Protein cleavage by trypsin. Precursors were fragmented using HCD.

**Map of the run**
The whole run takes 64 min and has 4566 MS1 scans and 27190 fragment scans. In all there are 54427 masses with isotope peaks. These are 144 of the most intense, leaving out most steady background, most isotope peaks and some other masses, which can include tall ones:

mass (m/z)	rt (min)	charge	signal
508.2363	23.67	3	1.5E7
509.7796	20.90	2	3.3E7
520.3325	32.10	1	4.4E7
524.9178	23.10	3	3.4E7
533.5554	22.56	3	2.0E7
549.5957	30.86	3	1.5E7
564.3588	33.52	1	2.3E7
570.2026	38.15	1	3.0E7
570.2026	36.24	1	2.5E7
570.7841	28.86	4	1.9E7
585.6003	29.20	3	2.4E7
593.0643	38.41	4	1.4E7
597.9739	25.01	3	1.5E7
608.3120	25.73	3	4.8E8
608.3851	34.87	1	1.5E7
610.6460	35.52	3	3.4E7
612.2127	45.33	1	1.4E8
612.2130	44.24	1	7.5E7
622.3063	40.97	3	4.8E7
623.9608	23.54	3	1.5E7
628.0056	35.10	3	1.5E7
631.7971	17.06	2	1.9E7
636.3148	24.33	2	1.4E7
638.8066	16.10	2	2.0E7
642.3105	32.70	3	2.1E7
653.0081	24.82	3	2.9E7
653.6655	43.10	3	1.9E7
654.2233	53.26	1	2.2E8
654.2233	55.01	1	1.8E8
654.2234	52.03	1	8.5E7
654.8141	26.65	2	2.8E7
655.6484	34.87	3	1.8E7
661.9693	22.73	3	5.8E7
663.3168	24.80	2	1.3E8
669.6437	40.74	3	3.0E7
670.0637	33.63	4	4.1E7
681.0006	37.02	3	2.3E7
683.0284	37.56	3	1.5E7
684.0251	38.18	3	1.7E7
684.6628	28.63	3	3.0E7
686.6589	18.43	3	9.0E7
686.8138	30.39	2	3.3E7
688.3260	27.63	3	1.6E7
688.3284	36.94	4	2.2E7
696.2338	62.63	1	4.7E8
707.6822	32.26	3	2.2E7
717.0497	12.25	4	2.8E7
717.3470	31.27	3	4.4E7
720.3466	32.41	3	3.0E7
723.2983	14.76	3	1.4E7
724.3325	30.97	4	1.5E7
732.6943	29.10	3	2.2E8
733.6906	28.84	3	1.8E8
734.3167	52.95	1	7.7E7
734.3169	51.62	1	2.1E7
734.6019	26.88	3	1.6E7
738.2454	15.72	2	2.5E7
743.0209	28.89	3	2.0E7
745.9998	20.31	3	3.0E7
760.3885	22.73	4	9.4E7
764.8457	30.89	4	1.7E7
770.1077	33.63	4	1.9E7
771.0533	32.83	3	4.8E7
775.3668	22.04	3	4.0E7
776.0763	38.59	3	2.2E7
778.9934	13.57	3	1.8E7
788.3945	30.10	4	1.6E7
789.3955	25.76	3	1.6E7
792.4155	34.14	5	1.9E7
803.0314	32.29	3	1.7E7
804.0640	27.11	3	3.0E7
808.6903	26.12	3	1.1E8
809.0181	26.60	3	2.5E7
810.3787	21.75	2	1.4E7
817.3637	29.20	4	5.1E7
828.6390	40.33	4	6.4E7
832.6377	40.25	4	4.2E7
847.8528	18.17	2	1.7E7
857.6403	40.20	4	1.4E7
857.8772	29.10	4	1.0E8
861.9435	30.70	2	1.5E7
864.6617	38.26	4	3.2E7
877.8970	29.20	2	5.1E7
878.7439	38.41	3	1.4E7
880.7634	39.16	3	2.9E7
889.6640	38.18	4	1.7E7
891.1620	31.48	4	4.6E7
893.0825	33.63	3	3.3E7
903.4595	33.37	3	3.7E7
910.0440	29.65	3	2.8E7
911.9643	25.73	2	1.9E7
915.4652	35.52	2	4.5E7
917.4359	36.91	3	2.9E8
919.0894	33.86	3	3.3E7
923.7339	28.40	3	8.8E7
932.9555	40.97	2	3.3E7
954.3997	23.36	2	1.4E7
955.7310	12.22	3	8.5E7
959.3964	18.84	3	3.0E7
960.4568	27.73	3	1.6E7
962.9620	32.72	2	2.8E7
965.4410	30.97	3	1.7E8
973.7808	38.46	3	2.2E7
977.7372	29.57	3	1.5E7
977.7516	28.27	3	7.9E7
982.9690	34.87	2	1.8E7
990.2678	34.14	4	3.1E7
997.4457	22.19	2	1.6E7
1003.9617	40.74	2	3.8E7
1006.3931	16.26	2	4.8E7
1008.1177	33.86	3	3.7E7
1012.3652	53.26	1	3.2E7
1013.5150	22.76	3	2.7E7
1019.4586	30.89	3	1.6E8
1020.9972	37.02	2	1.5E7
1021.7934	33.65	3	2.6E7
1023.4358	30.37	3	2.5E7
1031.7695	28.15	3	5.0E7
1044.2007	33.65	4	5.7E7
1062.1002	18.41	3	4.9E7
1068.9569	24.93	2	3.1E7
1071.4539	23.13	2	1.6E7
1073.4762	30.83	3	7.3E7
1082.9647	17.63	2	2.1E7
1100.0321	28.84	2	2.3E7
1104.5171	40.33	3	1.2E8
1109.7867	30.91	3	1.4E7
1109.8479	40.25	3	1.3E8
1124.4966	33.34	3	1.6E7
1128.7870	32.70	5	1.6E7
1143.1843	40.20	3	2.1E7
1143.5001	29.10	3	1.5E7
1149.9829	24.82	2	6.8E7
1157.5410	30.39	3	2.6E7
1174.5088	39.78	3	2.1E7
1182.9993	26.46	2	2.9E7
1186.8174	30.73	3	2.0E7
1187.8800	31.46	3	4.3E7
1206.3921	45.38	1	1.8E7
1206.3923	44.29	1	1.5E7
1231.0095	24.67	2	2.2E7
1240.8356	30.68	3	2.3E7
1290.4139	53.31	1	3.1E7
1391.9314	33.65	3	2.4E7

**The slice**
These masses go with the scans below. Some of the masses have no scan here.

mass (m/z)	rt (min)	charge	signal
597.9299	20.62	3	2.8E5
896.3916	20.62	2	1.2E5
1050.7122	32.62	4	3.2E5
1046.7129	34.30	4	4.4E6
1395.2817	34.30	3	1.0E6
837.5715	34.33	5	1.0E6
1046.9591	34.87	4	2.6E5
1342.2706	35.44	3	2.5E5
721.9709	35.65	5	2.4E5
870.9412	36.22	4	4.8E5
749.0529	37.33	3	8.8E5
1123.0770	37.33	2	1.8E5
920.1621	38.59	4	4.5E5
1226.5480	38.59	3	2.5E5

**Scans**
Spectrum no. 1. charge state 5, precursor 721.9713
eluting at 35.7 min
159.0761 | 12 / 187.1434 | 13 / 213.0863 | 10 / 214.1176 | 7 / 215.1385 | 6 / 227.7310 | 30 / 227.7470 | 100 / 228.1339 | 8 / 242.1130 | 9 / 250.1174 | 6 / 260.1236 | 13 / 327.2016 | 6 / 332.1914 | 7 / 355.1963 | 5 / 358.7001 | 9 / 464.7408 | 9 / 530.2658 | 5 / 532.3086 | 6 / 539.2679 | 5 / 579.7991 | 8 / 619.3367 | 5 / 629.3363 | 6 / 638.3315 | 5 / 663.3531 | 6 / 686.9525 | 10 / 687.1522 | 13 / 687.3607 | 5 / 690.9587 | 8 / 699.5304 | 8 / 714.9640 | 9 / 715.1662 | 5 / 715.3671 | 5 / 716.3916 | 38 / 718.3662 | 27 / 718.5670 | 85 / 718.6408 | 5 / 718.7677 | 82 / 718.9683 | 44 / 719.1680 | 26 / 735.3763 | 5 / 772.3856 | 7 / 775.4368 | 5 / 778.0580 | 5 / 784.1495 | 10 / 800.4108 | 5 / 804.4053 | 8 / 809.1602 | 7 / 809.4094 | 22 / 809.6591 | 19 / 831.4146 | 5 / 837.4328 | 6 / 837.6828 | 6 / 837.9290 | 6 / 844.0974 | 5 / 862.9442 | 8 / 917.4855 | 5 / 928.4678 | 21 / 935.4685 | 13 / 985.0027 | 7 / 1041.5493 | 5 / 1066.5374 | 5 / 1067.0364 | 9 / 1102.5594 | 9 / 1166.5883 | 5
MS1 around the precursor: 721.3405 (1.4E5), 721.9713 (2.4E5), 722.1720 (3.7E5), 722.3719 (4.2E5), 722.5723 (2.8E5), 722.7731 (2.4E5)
Putative IDs:
#1 TGTLTTNRMTVVQAYVGDVHYKEIPDPSSINAK: 0.90
Peak annotations:
718.57	precursor-NH3⁵⁺
718.77	precursor-NH3⁵⁺ iso1
718.97	precursor-NH3⁵⁺ iso2
716.39	y7
718.37	precursor-H2O⁵⁺
719.17	precursor-NH3⁵⁺ iso3
928.47	y9
260.12	b3
935.47	y17²⁺
159.08	b2
358.70	y7²⁺
1067.04	y19²⁺ iso1
242.11	b3-H2O
464.74	y9²⁺
579.80	b11-H2O²⁺
332.19	y3
985.00	y18²⁺
327.20	internal-VVQ
532.31	y5
629.34	b12-H2O²⁺
1066.54	y19²⁺
619.34	y6
1041.55	y10
355.20	b4-H2O
831.41	y8
530.27	b10-H2O²⁺
539.27	b10²⁺
638.33	b12²⁺

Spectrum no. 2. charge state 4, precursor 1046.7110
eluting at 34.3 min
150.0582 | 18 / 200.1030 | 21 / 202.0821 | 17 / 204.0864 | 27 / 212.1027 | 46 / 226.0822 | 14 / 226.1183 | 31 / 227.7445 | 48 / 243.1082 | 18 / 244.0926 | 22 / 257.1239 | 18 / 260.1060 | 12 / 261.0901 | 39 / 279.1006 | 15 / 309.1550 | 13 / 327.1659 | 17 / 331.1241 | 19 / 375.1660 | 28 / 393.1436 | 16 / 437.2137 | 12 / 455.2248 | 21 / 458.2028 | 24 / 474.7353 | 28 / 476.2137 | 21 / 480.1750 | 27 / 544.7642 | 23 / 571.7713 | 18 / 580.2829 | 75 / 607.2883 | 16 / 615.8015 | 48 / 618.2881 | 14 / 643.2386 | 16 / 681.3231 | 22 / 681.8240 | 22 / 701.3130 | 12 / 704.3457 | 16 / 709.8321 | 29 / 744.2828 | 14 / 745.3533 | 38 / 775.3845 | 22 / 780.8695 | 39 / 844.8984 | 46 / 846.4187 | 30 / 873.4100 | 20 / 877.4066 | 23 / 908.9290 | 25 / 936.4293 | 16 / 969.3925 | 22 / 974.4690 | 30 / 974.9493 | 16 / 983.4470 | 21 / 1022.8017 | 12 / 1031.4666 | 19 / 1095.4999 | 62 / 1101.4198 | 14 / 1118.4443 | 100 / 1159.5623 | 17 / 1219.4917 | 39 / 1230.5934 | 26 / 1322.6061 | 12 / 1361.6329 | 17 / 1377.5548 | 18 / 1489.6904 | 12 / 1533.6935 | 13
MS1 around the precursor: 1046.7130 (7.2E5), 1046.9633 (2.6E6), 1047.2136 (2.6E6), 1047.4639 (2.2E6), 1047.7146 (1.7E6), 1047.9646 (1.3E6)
Putative IDs:
#1 NPHVQQAAQNAAMGAAQGAMNQPQTQYSATPNYTYSNEM: 0.99
Peak annotations:
1118.44	y9
580.28	b11²⁺
1095.50	b22²⁺
615.80	b12²⁺
212.10	b2
844.90	b17²⁺
1219.49	y10
261.09	y2-H2O
780.87	b16²⁺
745.35	b15²⁺
226.12	internal-QP
846.42	b8
709.83	b14²⁺
375.17	internal-PNY
480.18	y4
1230.59	b12
908.93	b19²⁺
544.76	b10²⁺
244.09	internal-NE
775.38	b7
681.82	b13²⁺ iso1
681.32	b13²⁺
455.22	internal-QPQT
476.21	internal-TPNY
200.10	internal-QA
873.41	b18²⁺
331.12	internal-SNE
1031.47	b21²⁺
257.12	internal-QQ
243.11	internal-QN
1377.55	y12
150.06	y1
571.77	b11-NH3²⁺
202.08	internal-SN
1361.63	b13
327.17	internal-PQT
1159.56	b11
607.29	b12-NH3²⁺
393.14	y3
643.24	y5
704.35	b6
279.10	y2
226.08	internal-NE-H2O
744.28	y6
618.29	internal-PQTQY
1101.42	y9-NH3
1533.69	b30²⁺
309.16	internal-PQT-H2O
1322.61	b26²⁺
1489.69	b15
701.31	b14-NH3²⁺
260.11	internal-AMG

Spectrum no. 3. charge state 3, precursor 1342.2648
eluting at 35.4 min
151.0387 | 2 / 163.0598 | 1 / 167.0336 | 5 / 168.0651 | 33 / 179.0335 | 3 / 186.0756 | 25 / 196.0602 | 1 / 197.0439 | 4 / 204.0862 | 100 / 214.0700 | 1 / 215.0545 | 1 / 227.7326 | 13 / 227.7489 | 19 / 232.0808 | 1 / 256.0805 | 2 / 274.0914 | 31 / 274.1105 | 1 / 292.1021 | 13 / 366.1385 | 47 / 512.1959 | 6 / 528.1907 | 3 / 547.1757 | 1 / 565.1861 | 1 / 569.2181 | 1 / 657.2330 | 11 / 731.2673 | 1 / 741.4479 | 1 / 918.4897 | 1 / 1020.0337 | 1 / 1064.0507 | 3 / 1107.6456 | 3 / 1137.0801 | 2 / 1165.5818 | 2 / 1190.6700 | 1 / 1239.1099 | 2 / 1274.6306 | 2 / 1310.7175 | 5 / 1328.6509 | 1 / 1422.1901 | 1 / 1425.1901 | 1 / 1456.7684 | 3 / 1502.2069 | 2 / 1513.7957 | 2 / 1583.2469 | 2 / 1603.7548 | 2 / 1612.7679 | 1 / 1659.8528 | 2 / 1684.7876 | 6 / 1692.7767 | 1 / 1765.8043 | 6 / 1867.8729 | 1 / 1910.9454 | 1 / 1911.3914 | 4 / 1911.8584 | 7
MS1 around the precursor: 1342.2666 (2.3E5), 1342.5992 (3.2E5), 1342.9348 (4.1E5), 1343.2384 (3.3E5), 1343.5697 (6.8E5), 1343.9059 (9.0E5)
Putative IDs: no reliable match

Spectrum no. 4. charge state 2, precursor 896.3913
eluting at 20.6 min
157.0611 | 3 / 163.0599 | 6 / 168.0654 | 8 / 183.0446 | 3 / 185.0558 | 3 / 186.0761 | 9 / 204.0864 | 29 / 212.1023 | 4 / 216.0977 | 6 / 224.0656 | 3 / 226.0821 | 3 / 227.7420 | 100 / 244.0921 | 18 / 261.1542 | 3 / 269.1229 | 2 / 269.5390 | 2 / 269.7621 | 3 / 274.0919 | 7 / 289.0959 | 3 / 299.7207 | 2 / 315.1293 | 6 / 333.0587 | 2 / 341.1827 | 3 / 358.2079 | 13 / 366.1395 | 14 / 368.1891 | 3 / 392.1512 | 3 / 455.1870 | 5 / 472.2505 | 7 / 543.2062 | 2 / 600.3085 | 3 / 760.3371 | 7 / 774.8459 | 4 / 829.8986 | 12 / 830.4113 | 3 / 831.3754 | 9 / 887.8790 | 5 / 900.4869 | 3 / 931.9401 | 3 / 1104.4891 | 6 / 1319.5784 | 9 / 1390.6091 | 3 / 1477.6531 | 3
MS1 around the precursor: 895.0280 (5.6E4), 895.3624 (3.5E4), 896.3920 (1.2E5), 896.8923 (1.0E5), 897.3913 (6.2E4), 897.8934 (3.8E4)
Putative IDs:
#1 NEASASQC[Carbamidomethyl]IAC[Carbamidomethyl]QNPNK: 0.99
Peak annotations:
244.09	b2
358.21	y3
1319.58	y11
831.38	y7
472.25	y4
760.34	y6
216.10	a2
1104.49	y9
315.13	b3
887.88	precursor-NH3²⁺
455.19	b5-H2O
774.85	y14²⁺
341.18	y3-NH3
1390.61	y12
226.08	b2-H2O
600.31	y5
1477.65	y13
261.15	y2
543.21	b6-NH3

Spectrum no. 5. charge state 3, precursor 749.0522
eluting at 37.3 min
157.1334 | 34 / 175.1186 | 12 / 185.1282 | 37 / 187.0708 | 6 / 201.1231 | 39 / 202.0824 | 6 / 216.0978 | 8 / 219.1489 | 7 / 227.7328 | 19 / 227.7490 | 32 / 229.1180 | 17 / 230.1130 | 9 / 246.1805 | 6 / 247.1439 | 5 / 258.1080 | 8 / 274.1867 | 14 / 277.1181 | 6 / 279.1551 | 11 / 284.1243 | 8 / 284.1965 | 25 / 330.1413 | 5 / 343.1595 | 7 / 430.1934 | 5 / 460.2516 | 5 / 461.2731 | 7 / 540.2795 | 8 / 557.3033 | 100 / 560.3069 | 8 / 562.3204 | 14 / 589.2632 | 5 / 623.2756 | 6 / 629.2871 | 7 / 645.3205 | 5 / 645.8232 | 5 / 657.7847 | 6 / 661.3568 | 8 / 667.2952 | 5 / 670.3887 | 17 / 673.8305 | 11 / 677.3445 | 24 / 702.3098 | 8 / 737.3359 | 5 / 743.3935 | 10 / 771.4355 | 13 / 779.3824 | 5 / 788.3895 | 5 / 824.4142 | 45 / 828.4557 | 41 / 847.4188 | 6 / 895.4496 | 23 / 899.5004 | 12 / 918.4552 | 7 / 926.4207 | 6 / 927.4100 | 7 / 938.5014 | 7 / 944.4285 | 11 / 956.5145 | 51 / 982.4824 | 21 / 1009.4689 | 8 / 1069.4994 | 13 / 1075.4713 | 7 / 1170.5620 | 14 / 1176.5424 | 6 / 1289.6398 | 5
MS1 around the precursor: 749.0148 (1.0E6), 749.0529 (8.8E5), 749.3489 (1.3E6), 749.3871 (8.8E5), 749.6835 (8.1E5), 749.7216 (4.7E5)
Putative IDs:
#1 AIVFETGEAGSNLGAGTLPGEVR: 0.99
Peak annotations:
557.30	y5
956.51	y10
828.46	y8
185.13	b2
157.13	a2
284.20	b3
670.39	y6
274.19	y2
771.44	y7
899.50	y9
175.12	y1
279.16	y5²⁺
230.11	internal-AGT
661.36	b6
216.10	internal-AGS
540.28	y5-NH3
284.12	internal-PGE
258.11	internal-GEA
560.31	b5
219.15	internal-VF-CO
918.46	b9
938.50	y10-H2O
202.08	internal-SN
187.07	internal-GE
847.42	b8
1176.54	b12
277.12	internal-FE
460.25	y4
247.14	internal-VF
1289.64	b13
330.14	internal-AGSN
Another precursor seems to contribute: DLNSQADSLMTSSAFDTSQVK (3+, m/z 749.01): b2 229.12, y2 246.18, b3 343.16, b4 430.19, y4 461.27, y5 562.32, b6 629.29, y6 677.34, y7 824.41, y8 895.45, b9 944.43, y9 982.48, b10 1075.47, y11 1170.56

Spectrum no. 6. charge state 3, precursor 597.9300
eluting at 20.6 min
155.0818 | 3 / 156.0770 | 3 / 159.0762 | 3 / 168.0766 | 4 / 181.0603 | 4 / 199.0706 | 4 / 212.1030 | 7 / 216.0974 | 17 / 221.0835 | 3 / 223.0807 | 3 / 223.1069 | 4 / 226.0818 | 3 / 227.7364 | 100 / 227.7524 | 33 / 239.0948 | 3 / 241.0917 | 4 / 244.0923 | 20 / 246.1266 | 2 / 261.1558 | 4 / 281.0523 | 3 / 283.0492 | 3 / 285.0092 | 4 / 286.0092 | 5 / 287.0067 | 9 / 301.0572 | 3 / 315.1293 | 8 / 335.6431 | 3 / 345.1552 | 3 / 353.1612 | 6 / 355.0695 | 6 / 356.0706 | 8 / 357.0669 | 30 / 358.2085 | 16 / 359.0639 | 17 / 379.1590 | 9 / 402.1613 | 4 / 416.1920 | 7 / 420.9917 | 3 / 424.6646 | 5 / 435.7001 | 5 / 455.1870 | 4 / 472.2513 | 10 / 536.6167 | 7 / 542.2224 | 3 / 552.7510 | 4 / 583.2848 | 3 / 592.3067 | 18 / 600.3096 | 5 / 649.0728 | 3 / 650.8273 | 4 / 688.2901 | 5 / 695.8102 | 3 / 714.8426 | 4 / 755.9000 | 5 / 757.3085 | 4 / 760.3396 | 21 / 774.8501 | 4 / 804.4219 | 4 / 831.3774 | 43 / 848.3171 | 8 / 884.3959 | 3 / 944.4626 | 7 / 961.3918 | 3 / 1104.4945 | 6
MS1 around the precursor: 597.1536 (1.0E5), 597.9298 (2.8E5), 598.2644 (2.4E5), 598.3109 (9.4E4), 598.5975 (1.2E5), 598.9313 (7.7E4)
Same neutral mass as scan 4, in a different charge state and at about the same time. Recurring here: that scan's y2, y3, y4, y5, y6, y7, y9 and y14²⁺.
Putative IDs:
#1 NEASASQC[Carbamidomethyl]IAC[Carbamidomethyl]QNPNK: 0.99
Peak annotations:
831.38	y7
760.34	y6
244.09	b2
216.10	a2
358.21	y3
472.25	y4
315.13	b3
848.32	b8
416.19	y7²⁺
944.46	y8
1104.49	y9
600.31	y5
688.29	b7
774.85	y14²⁺
552.75	y9²⁺
402.16	b4
261.16	y2
455.19	b5-H2O
226.08	b2-H2O
583.28	y5-NH3
695.81	y12²⁺
542.22	b6-H2O

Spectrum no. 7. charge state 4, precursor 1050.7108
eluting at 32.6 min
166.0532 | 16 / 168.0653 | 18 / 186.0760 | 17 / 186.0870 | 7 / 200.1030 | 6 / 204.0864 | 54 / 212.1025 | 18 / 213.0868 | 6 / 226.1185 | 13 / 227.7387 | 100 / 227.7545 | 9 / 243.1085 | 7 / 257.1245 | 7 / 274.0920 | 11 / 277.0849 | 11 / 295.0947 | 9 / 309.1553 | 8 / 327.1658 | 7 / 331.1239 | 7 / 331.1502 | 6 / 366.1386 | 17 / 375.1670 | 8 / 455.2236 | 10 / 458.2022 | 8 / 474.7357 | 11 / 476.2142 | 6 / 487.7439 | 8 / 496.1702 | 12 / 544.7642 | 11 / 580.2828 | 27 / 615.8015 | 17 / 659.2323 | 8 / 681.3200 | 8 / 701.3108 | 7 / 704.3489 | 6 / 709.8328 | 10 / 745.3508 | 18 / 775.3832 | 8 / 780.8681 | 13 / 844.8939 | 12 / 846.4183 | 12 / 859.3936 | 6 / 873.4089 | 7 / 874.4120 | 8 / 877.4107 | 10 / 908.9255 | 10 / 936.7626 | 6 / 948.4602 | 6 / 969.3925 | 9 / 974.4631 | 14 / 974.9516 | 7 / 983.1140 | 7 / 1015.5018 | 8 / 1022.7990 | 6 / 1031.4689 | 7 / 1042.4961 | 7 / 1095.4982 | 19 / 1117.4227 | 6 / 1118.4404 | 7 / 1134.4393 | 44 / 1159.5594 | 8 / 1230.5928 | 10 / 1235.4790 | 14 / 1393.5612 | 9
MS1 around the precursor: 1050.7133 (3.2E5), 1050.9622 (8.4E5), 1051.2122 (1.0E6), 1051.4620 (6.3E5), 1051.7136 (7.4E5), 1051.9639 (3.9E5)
Relative to scan 2, the neutral mass is about 16.00 Da heavier. Recurring here: that scan's b14²⁺, b15²⁺, b16²⁺, b17²⁺, b18²⁺, b19²⁺, b21²⁺ and b22²⁺. Moved by the same mass: scan 2's y1 to 166.05, y2 to 295.09, y4 to 496.17, y5 to 659.23, y9 to 1134.44.
Putative IDs:
#1 NPHVQQAAQNAAMGAAQGAMNQPQTQYSATPNYTYSNEM[Oxidation]: 0.99
Peak annotations:
1134.44	y9
580.28	b11²⁺
1095.50	b22²⁺
212.10	b2
745.35	b15²⁺
615.80	b12²⁺
166.05	y1
1235.48	y10
780.87	b16²⁺
226.12	internal-QP
846.42	b8
496.17	y4
844.89	b17²⁺
277.08	y2-H2O
544.76	b10²⁺
709.83	b14²⁺
455.22	internal-QPQT
1230.59	b12
908.93	b19²⁺
1393.56	y12
295.09	y2
775.38	b7
1159.56	b11
375.17	internal-PNY
681.32	b13²⁺
659.23	y5
309.16	internal-PQT-H2O
487.74	b9²⁺
327.17	internal-PQT
243.11	internal-QN
257.12	internal-QQ
331.12	internal-SNE
1031.47	b21²⁺
186.09	internal-NA
873.41	b18²⁺
476.21	internal-TPNY
200.10	internal-QA
704.35	b6
331.15	b3-H2O

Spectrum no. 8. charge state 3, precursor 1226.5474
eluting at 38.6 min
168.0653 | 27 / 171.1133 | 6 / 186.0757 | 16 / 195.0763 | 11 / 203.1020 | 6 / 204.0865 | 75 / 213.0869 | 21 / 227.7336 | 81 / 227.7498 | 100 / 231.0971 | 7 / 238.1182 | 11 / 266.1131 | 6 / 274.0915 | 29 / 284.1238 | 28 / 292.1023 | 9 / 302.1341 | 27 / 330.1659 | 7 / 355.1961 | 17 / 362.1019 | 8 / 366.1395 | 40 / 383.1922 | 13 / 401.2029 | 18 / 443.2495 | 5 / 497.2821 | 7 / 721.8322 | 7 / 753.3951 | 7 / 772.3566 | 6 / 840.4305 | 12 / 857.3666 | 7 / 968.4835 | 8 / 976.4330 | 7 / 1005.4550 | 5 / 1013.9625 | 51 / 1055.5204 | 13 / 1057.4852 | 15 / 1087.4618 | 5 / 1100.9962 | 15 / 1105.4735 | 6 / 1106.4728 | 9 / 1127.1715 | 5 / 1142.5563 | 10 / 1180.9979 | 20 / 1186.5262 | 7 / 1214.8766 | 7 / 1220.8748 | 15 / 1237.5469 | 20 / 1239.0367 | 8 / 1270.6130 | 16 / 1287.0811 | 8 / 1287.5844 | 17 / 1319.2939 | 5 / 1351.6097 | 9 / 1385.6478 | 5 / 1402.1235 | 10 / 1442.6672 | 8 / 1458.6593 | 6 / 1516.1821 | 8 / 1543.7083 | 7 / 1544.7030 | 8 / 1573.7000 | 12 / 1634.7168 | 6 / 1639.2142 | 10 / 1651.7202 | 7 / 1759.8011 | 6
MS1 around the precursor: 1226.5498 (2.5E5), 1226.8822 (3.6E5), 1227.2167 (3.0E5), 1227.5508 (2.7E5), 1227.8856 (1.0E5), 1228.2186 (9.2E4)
Putative IDs:
#1 ETAVMDDLTEVLC[Carbamidomethyl]SSPGNSGATGDGASSGASGAQNHVK: 0.99
Peak annotations:
1013.96	y23²⁺
284.12	b3-H2O
302.13	b3
213.09	b2-H2O
1237.55	y27²⁺
1181.00	y26²⁺
401.20	b4
1287.58	y28²⁺ iso1
1270.61	y14
1057.49	y24²⁺
1220.87	precursor-NH3³⁺
1101.00	y25²⁺
383.19	b4-H2O
1055.52	y11
840.43	y8
1573.70	y33²⁺
1402.12	y30²⁺
1142.56	y12
1639.21	y34²⁺
1351.61	y29²⁺
1442.67	y16
1544.70	y17 iso1
968.48	y10
1516.18	y32²⁺
1287.08	y28²⁺
362.10	internal-MDD
231.10	b2
330.17	internal-DLT
1543.71	y17
1186.53	b11-H2O
976.43	b9
497.28	y4
721.83	y16²⁺
1651.72	b15
857.37	b8-H2O
753.40	y7
772.36	y17²⁺
1458.66	y31²⁺
171.11	internal-AV
203.10	a2
1105.47	b10
443.25	internal-LTEV
1087.46	b10-H2O
1385.65	y15
1005.46	y23-NH3²⁺

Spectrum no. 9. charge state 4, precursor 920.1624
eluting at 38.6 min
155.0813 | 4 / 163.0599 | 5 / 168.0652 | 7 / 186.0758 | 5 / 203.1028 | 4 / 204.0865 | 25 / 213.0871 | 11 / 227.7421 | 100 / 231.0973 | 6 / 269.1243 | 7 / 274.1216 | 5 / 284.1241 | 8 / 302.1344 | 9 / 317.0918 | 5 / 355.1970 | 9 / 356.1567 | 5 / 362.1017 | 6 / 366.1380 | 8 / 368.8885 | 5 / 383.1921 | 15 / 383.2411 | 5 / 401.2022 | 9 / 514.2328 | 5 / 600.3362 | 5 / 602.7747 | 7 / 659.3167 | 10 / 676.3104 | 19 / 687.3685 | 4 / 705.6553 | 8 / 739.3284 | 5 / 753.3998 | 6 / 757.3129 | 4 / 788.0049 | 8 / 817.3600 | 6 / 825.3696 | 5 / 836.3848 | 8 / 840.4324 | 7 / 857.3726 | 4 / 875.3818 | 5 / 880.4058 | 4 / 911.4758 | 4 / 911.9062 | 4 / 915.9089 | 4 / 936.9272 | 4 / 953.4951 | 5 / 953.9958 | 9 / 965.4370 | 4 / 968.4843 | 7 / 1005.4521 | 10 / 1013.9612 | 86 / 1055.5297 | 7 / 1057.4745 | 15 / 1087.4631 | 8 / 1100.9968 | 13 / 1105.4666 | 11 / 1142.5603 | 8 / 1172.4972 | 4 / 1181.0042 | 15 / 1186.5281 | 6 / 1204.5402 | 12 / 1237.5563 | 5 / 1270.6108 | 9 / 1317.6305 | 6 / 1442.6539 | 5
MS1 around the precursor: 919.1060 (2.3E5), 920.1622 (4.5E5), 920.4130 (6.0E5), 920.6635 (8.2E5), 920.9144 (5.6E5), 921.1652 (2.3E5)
Same neutral mass as scan 8, in a different charge state and at about the same time. The peaks in common include scan 8's y12, y14, y16, y23²⁺, y24²⁺, y25²⁺, y26²⁺ and y27²⁺.
Putative IDs:
#1 ETAVMDDLTEVLC[Carbamidomethyl]SSPGNSGATGDGASSGASGAQNHVK: 0.99
Peak annotations:
1013.96	y23²⁺
676.31	y23³⁺
1057.47	y24²⁺
1181.00	y26²⁺
383.19	b4-H2O
1101.00	y25²⁺
1204.54	b11
1105.47	b10
213.09	b2-H2O
1005.45	y23-NH3²⁺
302.13	b3
1270.61	y14
401.20	b4
1142.56	y12
1087.46	b10-H2O
836.38	y19²⁺
284.12	b3-H2O
840.43	y8
1055.53	y11
968.48	y10
269.12	internal-PGN
231.10	b2
1317.63	b12
362.10	internal-MDD
753.40	y7
1186.53	b11-H2O
356.16	internal-SPGN
875.38	b8
514.23	b5-H2O
825.37	y27³⁺
274.12	internal-LC[Carbamidomethyl]
383.24	y3
1237.56	y27²⁺
1442.65	y16
915.91	precursor-NH3⁴⁺
155.08	internal-PG
1172.50	y26-NH3²⁺
857.37	b8-H2O
203.10	a2
965.44	y22²⁺
936.93	y21²⁺
911.48	y9

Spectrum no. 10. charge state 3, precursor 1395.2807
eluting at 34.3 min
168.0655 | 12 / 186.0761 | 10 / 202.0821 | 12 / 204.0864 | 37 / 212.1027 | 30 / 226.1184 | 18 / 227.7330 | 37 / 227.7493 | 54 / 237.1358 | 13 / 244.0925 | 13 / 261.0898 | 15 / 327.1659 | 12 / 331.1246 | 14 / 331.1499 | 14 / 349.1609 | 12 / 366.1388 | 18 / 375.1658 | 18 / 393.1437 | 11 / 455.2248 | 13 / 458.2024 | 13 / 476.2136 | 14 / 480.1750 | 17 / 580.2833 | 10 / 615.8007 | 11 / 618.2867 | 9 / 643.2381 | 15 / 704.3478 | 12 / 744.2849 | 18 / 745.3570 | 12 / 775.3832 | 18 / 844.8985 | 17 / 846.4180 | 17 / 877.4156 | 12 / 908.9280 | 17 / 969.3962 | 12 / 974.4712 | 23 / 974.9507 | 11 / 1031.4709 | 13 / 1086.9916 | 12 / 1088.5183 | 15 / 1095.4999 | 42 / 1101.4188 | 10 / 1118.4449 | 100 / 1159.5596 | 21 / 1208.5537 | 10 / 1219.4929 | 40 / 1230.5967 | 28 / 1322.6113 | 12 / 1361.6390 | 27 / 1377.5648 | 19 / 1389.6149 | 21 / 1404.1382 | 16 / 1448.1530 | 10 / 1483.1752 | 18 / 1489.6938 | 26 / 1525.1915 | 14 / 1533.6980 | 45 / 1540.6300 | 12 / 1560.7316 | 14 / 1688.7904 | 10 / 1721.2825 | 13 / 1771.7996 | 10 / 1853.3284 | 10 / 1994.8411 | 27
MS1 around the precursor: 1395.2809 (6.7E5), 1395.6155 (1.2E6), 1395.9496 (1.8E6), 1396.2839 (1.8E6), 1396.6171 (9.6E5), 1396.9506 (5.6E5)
The same neutral mass as scan 2, in a different charge state and at about the same time. Shared peaks include that scan's b30²⁺, y3, y4, y5, y6, y9, y10 and y12.
Putative IDs:
#1 NPHVQQAAQNAAMGAAQGAMNQPQTQYSATPNYTYSNEM: 0.99
Peak annotations:
1118.44	y9
1533.70	b30²⁺
1095.50	b22²⁺
1219.49	y10
212.10	b2
1230.60	b12
1361.64	b13
1994.84	y17
1489.69	b15
974.47	b9
1159.56	b11
1389.61	precursor-NH3³⁺
1377.56	y12
744.28	y6
226.12	internal-QP
375.17	internal-PNY
1483.18	b29²⁺
775.38	b7
480.18	y4
846.42	b8
908.93	b19²⁺
844.90	b17²⁺
1404.14	b27²⁺
643.24	y5
1088.52	b10
261.09	y2-H2O
476.21	internal-TPNY
331.15	b3-H2O
331.12	internal-SNE
1560.73	b16
1525.19	b30-NH3²⁺
1031.47	b21²⁺
244.09	internal-NE
237.14	internal-HV
455.22	internal-QPQT
1540.63	y13
704.35	b6
327.17	internal-PQT
349.16	b3
745.36	b15²⁺
1086.99	b22-NH3²⁺
1322.61	b26²⁺
202.08	internal-SN
615.80	b12²⁺
393.14	y3
1101.42	y9-NH3
580.28	b11²⁺
1688.79	b17
618.29	internal-PQTQY

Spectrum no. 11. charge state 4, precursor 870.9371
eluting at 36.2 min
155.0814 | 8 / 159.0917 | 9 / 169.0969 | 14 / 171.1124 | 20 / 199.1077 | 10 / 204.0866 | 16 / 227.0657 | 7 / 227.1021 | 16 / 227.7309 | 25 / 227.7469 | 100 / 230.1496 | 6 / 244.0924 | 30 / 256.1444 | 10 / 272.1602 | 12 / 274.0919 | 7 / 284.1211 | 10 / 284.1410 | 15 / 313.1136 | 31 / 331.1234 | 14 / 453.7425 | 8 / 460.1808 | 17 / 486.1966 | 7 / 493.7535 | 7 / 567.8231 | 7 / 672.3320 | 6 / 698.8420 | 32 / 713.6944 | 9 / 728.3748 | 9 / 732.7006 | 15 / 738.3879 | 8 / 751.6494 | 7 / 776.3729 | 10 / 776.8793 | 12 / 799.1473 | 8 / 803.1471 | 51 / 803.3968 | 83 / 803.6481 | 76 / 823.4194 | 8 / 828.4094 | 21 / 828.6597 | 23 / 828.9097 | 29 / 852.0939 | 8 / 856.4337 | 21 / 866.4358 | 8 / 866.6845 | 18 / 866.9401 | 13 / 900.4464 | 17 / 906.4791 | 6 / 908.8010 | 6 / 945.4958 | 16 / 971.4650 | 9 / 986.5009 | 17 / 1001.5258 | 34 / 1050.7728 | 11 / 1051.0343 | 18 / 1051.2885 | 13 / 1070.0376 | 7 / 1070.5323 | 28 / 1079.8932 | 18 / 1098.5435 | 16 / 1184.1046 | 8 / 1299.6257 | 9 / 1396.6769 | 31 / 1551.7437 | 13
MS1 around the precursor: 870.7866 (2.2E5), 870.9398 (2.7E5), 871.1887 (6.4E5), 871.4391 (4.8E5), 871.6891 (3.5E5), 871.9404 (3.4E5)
Putative IDs:
#1 GITPWSDGLSTGLGPELSSTKPPTDGSQRPQEGK: 0.90
Peak annotations:
803.40	y31⁴⁺ iso1
803.65	y31⁴⁺ iso2
803.15	y31⁴⁺
698.84	y13²⁺
1396.68	y13
828.91	y32⁴⁺ iso2
1070.53	y31³⁺
828.66	y32⁴⁺ iso1
828.41	y32⁴⁺
171.11	b2
866.68	precursor-NH3⁴⁺
986.50	y9
900.45	y17²⁺
1098.54	y21²⁺
732.70	y21³⁺
866.94	precursor-NH3⁴⁺ iso1
272.16	b3
284.12	internal-GPE
713.69	y20³⁺
1299.63	y12
159.09	imm W
866.44	precursor-H2O⁴⁺
852.09	y25³⁺
1070.04	y20²⁺
486.20	internal-PWSD
493.75	y9²⁺
908.80	y27³⁺

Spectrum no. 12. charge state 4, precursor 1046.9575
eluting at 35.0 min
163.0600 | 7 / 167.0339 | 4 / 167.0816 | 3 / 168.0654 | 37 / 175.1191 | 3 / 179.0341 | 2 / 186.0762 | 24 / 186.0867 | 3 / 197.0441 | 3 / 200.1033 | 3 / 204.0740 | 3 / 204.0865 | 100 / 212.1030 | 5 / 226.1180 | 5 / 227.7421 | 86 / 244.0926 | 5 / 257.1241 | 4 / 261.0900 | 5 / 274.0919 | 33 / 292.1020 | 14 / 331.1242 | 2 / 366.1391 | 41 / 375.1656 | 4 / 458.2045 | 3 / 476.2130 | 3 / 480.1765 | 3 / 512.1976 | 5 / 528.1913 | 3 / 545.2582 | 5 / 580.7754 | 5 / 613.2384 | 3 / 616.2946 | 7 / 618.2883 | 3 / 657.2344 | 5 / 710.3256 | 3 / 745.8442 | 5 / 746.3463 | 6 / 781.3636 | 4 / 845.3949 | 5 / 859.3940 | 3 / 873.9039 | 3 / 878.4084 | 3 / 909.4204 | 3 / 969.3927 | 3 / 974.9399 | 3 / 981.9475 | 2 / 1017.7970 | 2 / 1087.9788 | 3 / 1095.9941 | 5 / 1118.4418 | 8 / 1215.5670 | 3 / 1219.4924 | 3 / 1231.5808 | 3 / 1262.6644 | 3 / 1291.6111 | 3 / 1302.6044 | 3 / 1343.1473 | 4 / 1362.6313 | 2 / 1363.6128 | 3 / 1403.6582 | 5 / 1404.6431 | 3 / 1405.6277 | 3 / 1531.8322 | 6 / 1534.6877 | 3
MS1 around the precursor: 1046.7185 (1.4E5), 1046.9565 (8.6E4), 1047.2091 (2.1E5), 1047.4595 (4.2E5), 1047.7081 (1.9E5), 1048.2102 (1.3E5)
Relative to scan 10, this peptide measures about 0.98 Da heavier. Shared peaks include that scan's b2, y4, y9 and y10. Shifted by that mass, divided by the ion's charge: that scan's b11²⁺ to 580.78, b12 to 1231.58, b12²⁺ to 616.29, b13 to 1362.63, b15²⁺ to 745.84.
Putative IDs:
#1 NPHVQQAAQN[Deamidated]AAMGAAQGAMNQPQTQYSATPNYTYSNEM: 0.55
#2 N[Deamidated]PHVQQAAQNAAMGAAQGAMNQPQTQYSATPNYTYSNEM: 0.10
#3 NPHVQ[Deamidated]QAAQNAAMGAAQGAMNQPQTQYSATPNYTYSNEM: 0.05
#4 NPHVQQ[Deamidated]AAQNAAMGAAQGAMNQPQTQYSATPNYTYSNEM: 0.05
#5 none of these: 0.25
Peak annotations, assuming the first:
1118.44	y9
616.29	b12²⁺
746.35	b15²⁺ iso1
845.39	b17²⁺
212.10	b2
545.26	b10²⁺
261.09	y2-H2O
745.84	b15²⁺
1095.99	b22²⁺
580.78	b11²⁺
781.36	b16²⁺
974.94	b20²⁺
480.18	y4
710.33	b14²⁺
909.42	b19²⁺
1404.64	b27²⁺
1231.58	b12
873.90	b18²⁺
1219.49	y10
1362.63	b13

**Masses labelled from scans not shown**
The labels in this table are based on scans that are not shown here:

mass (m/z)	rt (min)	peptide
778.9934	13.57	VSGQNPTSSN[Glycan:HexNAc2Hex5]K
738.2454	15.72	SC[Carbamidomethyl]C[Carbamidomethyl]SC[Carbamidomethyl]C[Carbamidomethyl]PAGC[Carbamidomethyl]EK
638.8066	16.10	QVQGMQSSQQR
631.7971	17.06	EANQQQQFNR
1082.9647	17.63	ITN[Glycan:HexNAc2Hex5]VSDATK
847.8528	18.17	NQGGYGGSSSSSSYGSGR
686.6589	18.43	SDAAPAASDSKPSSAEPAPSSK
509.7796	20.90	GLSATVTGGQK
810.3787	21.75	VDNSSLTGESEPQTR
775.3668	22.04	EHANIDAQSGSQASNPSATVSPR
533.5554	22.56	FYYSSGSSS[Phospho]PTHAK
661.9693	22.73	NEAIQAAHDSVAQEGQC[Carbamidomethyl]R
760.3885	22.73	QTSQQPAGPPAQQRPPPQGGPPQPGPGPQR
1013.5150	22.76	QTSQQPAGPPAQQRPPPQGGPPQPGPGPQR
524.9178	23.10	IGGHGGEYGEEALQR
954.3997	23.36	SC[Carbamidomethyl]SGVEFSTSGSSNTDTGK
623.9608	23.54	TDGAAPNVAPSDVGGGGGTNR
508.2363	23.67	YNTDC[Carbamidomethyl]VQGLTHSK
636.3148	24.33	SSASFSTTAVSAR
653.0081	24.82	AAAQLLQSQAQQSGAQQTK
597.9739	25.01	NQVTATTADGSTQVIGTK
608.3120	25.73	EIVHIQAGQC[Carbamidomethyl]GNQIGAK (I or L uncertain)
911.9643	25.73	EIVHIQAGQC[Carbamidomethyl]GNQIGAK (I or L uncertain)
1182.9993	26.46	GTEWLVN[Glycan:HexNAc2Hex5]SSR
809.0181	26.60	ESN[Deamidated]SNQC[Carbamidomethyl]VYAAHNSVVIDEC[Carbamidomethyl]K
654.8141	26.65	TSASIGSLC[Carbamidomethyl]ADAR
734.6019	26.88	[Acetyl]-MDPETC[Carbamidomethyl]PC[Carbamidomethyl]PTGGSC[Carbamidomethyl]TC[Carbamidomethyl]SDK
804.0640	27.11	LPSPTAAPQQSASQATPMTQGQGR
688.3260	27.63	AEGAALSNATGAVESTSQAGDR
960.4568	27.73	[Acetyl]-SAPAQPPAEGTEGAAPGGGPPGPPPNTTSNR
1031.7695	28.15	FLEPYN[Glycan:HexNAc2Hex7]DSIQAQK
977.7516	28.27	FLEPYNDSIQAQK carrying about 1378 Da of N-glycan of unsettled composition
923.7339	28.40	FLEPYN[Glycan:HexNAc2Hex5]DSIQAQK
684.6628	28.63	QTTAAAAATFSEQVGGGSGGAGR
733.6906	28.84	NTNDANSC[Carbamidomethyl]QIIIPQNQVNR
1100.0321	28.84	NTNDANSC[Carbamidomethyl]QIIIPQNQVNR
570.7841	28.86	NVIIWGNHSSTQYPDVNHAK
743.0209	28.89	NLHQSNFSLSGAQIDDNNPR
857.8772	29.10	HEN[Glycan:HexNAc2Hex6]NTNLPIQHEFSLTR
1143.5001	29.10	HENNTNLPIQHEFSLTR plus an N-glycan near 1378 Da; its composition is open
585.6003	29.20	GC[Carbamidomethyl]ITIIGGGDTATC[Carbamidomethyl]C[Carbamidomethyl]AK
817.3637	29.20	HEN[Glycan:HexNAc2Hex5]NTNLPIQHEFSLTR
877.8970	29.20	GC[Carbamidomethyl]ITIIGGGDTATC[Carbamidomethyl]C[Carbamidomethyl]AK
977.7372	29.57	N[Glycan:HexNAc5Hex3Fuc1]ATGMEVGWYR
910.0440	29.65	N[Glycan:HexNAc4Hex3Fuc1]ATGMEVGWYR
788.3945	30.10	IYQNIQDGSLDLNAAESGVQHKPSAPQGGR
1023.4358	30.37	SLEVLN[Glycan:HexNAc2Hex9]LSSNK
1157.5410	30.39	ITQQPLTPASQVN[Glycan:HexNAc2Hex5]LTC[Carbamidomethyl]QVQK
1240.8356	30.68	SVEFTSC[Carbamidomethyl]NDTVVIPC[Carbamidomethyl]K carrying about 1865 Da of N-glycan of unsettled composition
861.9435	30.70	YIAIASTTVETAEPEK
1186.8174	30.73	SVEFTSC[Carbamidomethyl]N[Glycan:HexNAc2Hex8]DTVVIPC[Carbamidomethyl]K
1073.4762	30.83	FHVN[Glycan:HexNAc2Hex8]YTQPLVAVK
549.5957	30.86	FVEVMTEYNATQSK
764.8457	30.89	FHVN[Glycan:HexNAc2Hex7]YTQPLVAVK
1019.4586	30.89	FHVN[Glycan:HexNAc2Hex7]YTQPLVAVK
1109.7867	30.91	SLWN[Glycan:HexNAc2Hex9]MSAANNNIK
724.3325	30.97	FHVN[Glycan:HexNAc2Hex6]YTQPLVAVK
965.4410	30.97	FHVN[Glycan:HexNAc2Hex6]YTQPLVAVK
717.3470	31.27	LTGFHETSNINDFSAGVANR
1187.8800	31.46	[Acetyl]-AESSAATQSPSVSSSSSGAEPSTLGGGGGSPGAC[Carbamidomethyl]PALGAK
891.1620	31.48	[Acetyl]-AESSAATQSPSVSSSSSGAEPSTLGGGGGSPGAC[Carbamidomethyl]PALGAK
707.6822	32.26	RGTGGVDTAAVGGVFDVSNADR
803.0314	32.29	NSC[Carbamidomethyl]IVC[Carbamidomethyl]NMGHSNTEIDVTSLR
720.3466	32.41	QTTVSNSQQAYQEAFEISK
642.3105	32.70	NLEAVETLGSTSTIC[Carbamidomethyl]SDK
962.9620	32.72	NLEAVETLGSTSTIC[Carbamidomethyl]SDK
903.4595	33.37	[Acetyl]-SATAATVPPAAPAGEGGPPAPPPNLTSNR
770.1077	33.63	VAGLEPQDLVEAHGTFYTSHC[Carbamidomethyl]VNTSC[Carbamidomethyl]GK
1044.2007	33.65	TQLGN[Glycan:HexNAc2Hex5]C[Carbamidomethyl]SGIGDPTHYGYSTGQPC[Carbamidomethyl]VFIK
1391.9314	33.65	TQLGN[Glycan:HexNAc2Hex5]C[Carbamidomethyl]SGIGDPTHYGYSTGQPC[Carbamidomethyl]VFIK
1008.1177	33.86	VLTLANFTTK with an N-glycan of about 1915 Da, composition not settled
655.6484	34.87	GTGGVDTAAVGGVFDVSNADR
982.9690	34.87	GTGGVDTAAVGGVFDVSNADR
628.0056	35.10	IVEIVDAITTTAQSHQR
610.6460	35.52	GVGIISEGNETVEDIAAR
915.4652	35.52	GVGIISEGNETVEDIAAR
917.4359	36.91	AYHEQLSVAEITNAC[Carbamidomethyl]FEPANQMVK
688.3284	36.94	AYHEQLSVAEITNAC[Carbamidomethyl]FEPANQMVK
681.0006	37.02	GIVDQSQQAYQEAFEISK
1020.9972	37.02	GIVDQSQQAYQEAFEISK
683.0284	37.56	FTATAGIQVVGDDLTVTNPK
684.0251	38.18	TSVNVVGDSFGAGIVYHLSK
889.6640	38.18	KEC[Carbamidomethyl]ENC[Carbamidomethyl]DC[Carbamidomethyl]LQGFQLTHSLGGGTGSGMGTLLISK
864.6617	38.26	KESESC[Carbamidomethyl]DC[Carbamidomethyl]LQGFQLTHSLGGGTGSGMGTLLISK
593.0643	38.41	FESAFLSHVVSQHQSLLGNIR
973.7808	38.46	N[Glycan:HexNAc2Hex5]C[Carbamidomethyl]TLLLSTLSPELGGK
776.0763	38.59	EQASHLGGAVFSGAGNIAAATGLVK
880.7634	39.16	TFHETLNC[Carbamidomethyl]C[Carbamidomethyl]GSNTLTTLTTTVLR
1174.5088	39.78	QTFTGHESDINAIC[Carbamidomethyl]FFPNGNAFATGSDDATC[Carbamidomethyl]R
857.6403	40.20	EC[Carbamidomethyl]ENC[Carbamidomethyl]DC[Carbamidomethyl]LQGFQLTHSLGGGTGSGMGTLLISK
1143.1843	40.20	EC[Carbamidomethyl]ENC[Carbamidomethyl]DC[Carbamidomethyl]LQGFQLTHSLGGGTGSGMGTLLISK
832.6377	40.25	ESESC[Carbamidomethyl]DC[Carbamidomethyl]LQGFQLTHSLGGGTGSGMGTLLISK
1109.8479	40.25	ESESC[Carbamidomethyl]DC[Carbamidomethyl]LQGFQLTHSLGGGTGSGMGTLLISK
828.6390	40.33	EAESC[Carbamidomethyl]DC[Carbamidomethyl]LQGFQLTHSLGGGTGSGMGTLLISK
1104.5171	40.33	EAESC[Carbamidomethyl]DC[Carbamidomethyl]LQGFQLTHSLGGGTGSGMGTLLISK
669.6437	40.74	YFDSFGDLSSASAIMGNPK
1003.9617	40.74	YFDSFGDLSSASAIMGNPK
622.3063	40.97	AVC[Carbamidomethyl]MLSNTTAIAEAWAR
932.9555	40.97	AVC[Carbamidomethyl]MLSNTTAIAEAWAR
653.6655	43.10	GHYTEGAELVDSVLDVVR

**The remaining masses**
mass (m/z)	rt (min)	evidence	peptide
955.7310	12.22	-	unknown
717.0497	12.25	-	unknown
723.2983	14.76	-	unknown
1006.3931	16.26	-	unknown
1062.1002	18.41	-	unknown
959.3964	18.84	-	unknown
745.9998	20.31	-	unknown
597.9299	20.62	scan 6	NEASASQC[Carbamidomethyl]IAC[Carbamidomethyl]QNPNK
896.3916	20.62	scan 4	NEASASQC[Carbamidomethyl]IAC[Carbamidomethyl]QNPNK
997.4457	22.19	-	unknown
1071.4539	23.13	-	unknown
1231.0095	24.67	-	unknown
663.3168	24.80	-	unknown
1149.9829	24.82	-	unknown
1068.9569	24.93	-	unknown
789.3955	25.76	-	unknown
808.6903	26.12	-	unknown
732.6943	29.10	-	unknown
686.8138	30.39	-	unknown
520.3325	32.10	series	likely a PEG-type polymer or detergent, in a series with steps of C2H4O
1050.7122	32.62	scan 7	NPHVQQAAQNAAMGAAQGAMNQPQTQYSATPNYTYSNEM[Oxidation]
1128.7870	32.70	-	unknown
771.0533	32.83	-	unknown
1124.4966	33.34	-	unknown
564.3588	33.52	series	likely a PEG-type polymer or detergent, in a series with steps of C2H4O
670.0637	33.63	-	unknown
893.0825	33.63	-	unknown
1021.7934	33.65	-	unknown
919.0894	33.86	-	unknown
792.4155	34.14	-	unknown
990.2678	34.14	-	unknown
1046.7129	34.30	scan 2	NPHVQQAAQNAAMGAAQGAMNQPQTQYSATPNYTYSNEM
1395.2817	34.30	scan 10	NPHVQQAAQNAAMGAAQGAMNQPQTQYSATPNYTYSNEM
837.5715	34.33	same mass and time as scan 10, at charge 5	NPHVQQAAQNAAMGAAQGAMNQPQTQYSATPNYTYSNEM
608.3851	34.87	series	likely a PEG-type polymer or detergent, in a series with steps of C2H4O
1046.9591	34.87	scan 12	NPHVQQAAQN[Deamidated]AAMGAAQGAMNQPQTQYSATPNYTYSNEM (uncertain)
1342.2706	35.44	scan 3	unknown
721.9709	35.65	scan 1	TGTLTTNRMTVVQAYVGDVHYKEIPDPSSINAK
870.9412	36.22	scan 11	GITPWSDGLSTGLGPELSSTKPPTDGSQRPQEGK
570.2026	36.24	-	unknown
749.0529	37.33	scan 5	AIVFETGEAGSNLGAGTLPGEVR
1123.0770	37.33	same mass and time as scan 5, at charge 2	AIVFETGEAGSNLGAGTLPGEVR
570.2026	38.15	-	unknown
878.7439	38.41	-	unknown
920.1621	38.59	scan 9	ETAVMDDLTEVLC[Carbamidomethyl]SSPGNSGATGDGASSGASGAQNHVK
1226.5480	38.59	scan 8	ETAVMDDLTEVLC[Carbamidomethyl]SSPGNSGATGDGASSGASGAQNHVK
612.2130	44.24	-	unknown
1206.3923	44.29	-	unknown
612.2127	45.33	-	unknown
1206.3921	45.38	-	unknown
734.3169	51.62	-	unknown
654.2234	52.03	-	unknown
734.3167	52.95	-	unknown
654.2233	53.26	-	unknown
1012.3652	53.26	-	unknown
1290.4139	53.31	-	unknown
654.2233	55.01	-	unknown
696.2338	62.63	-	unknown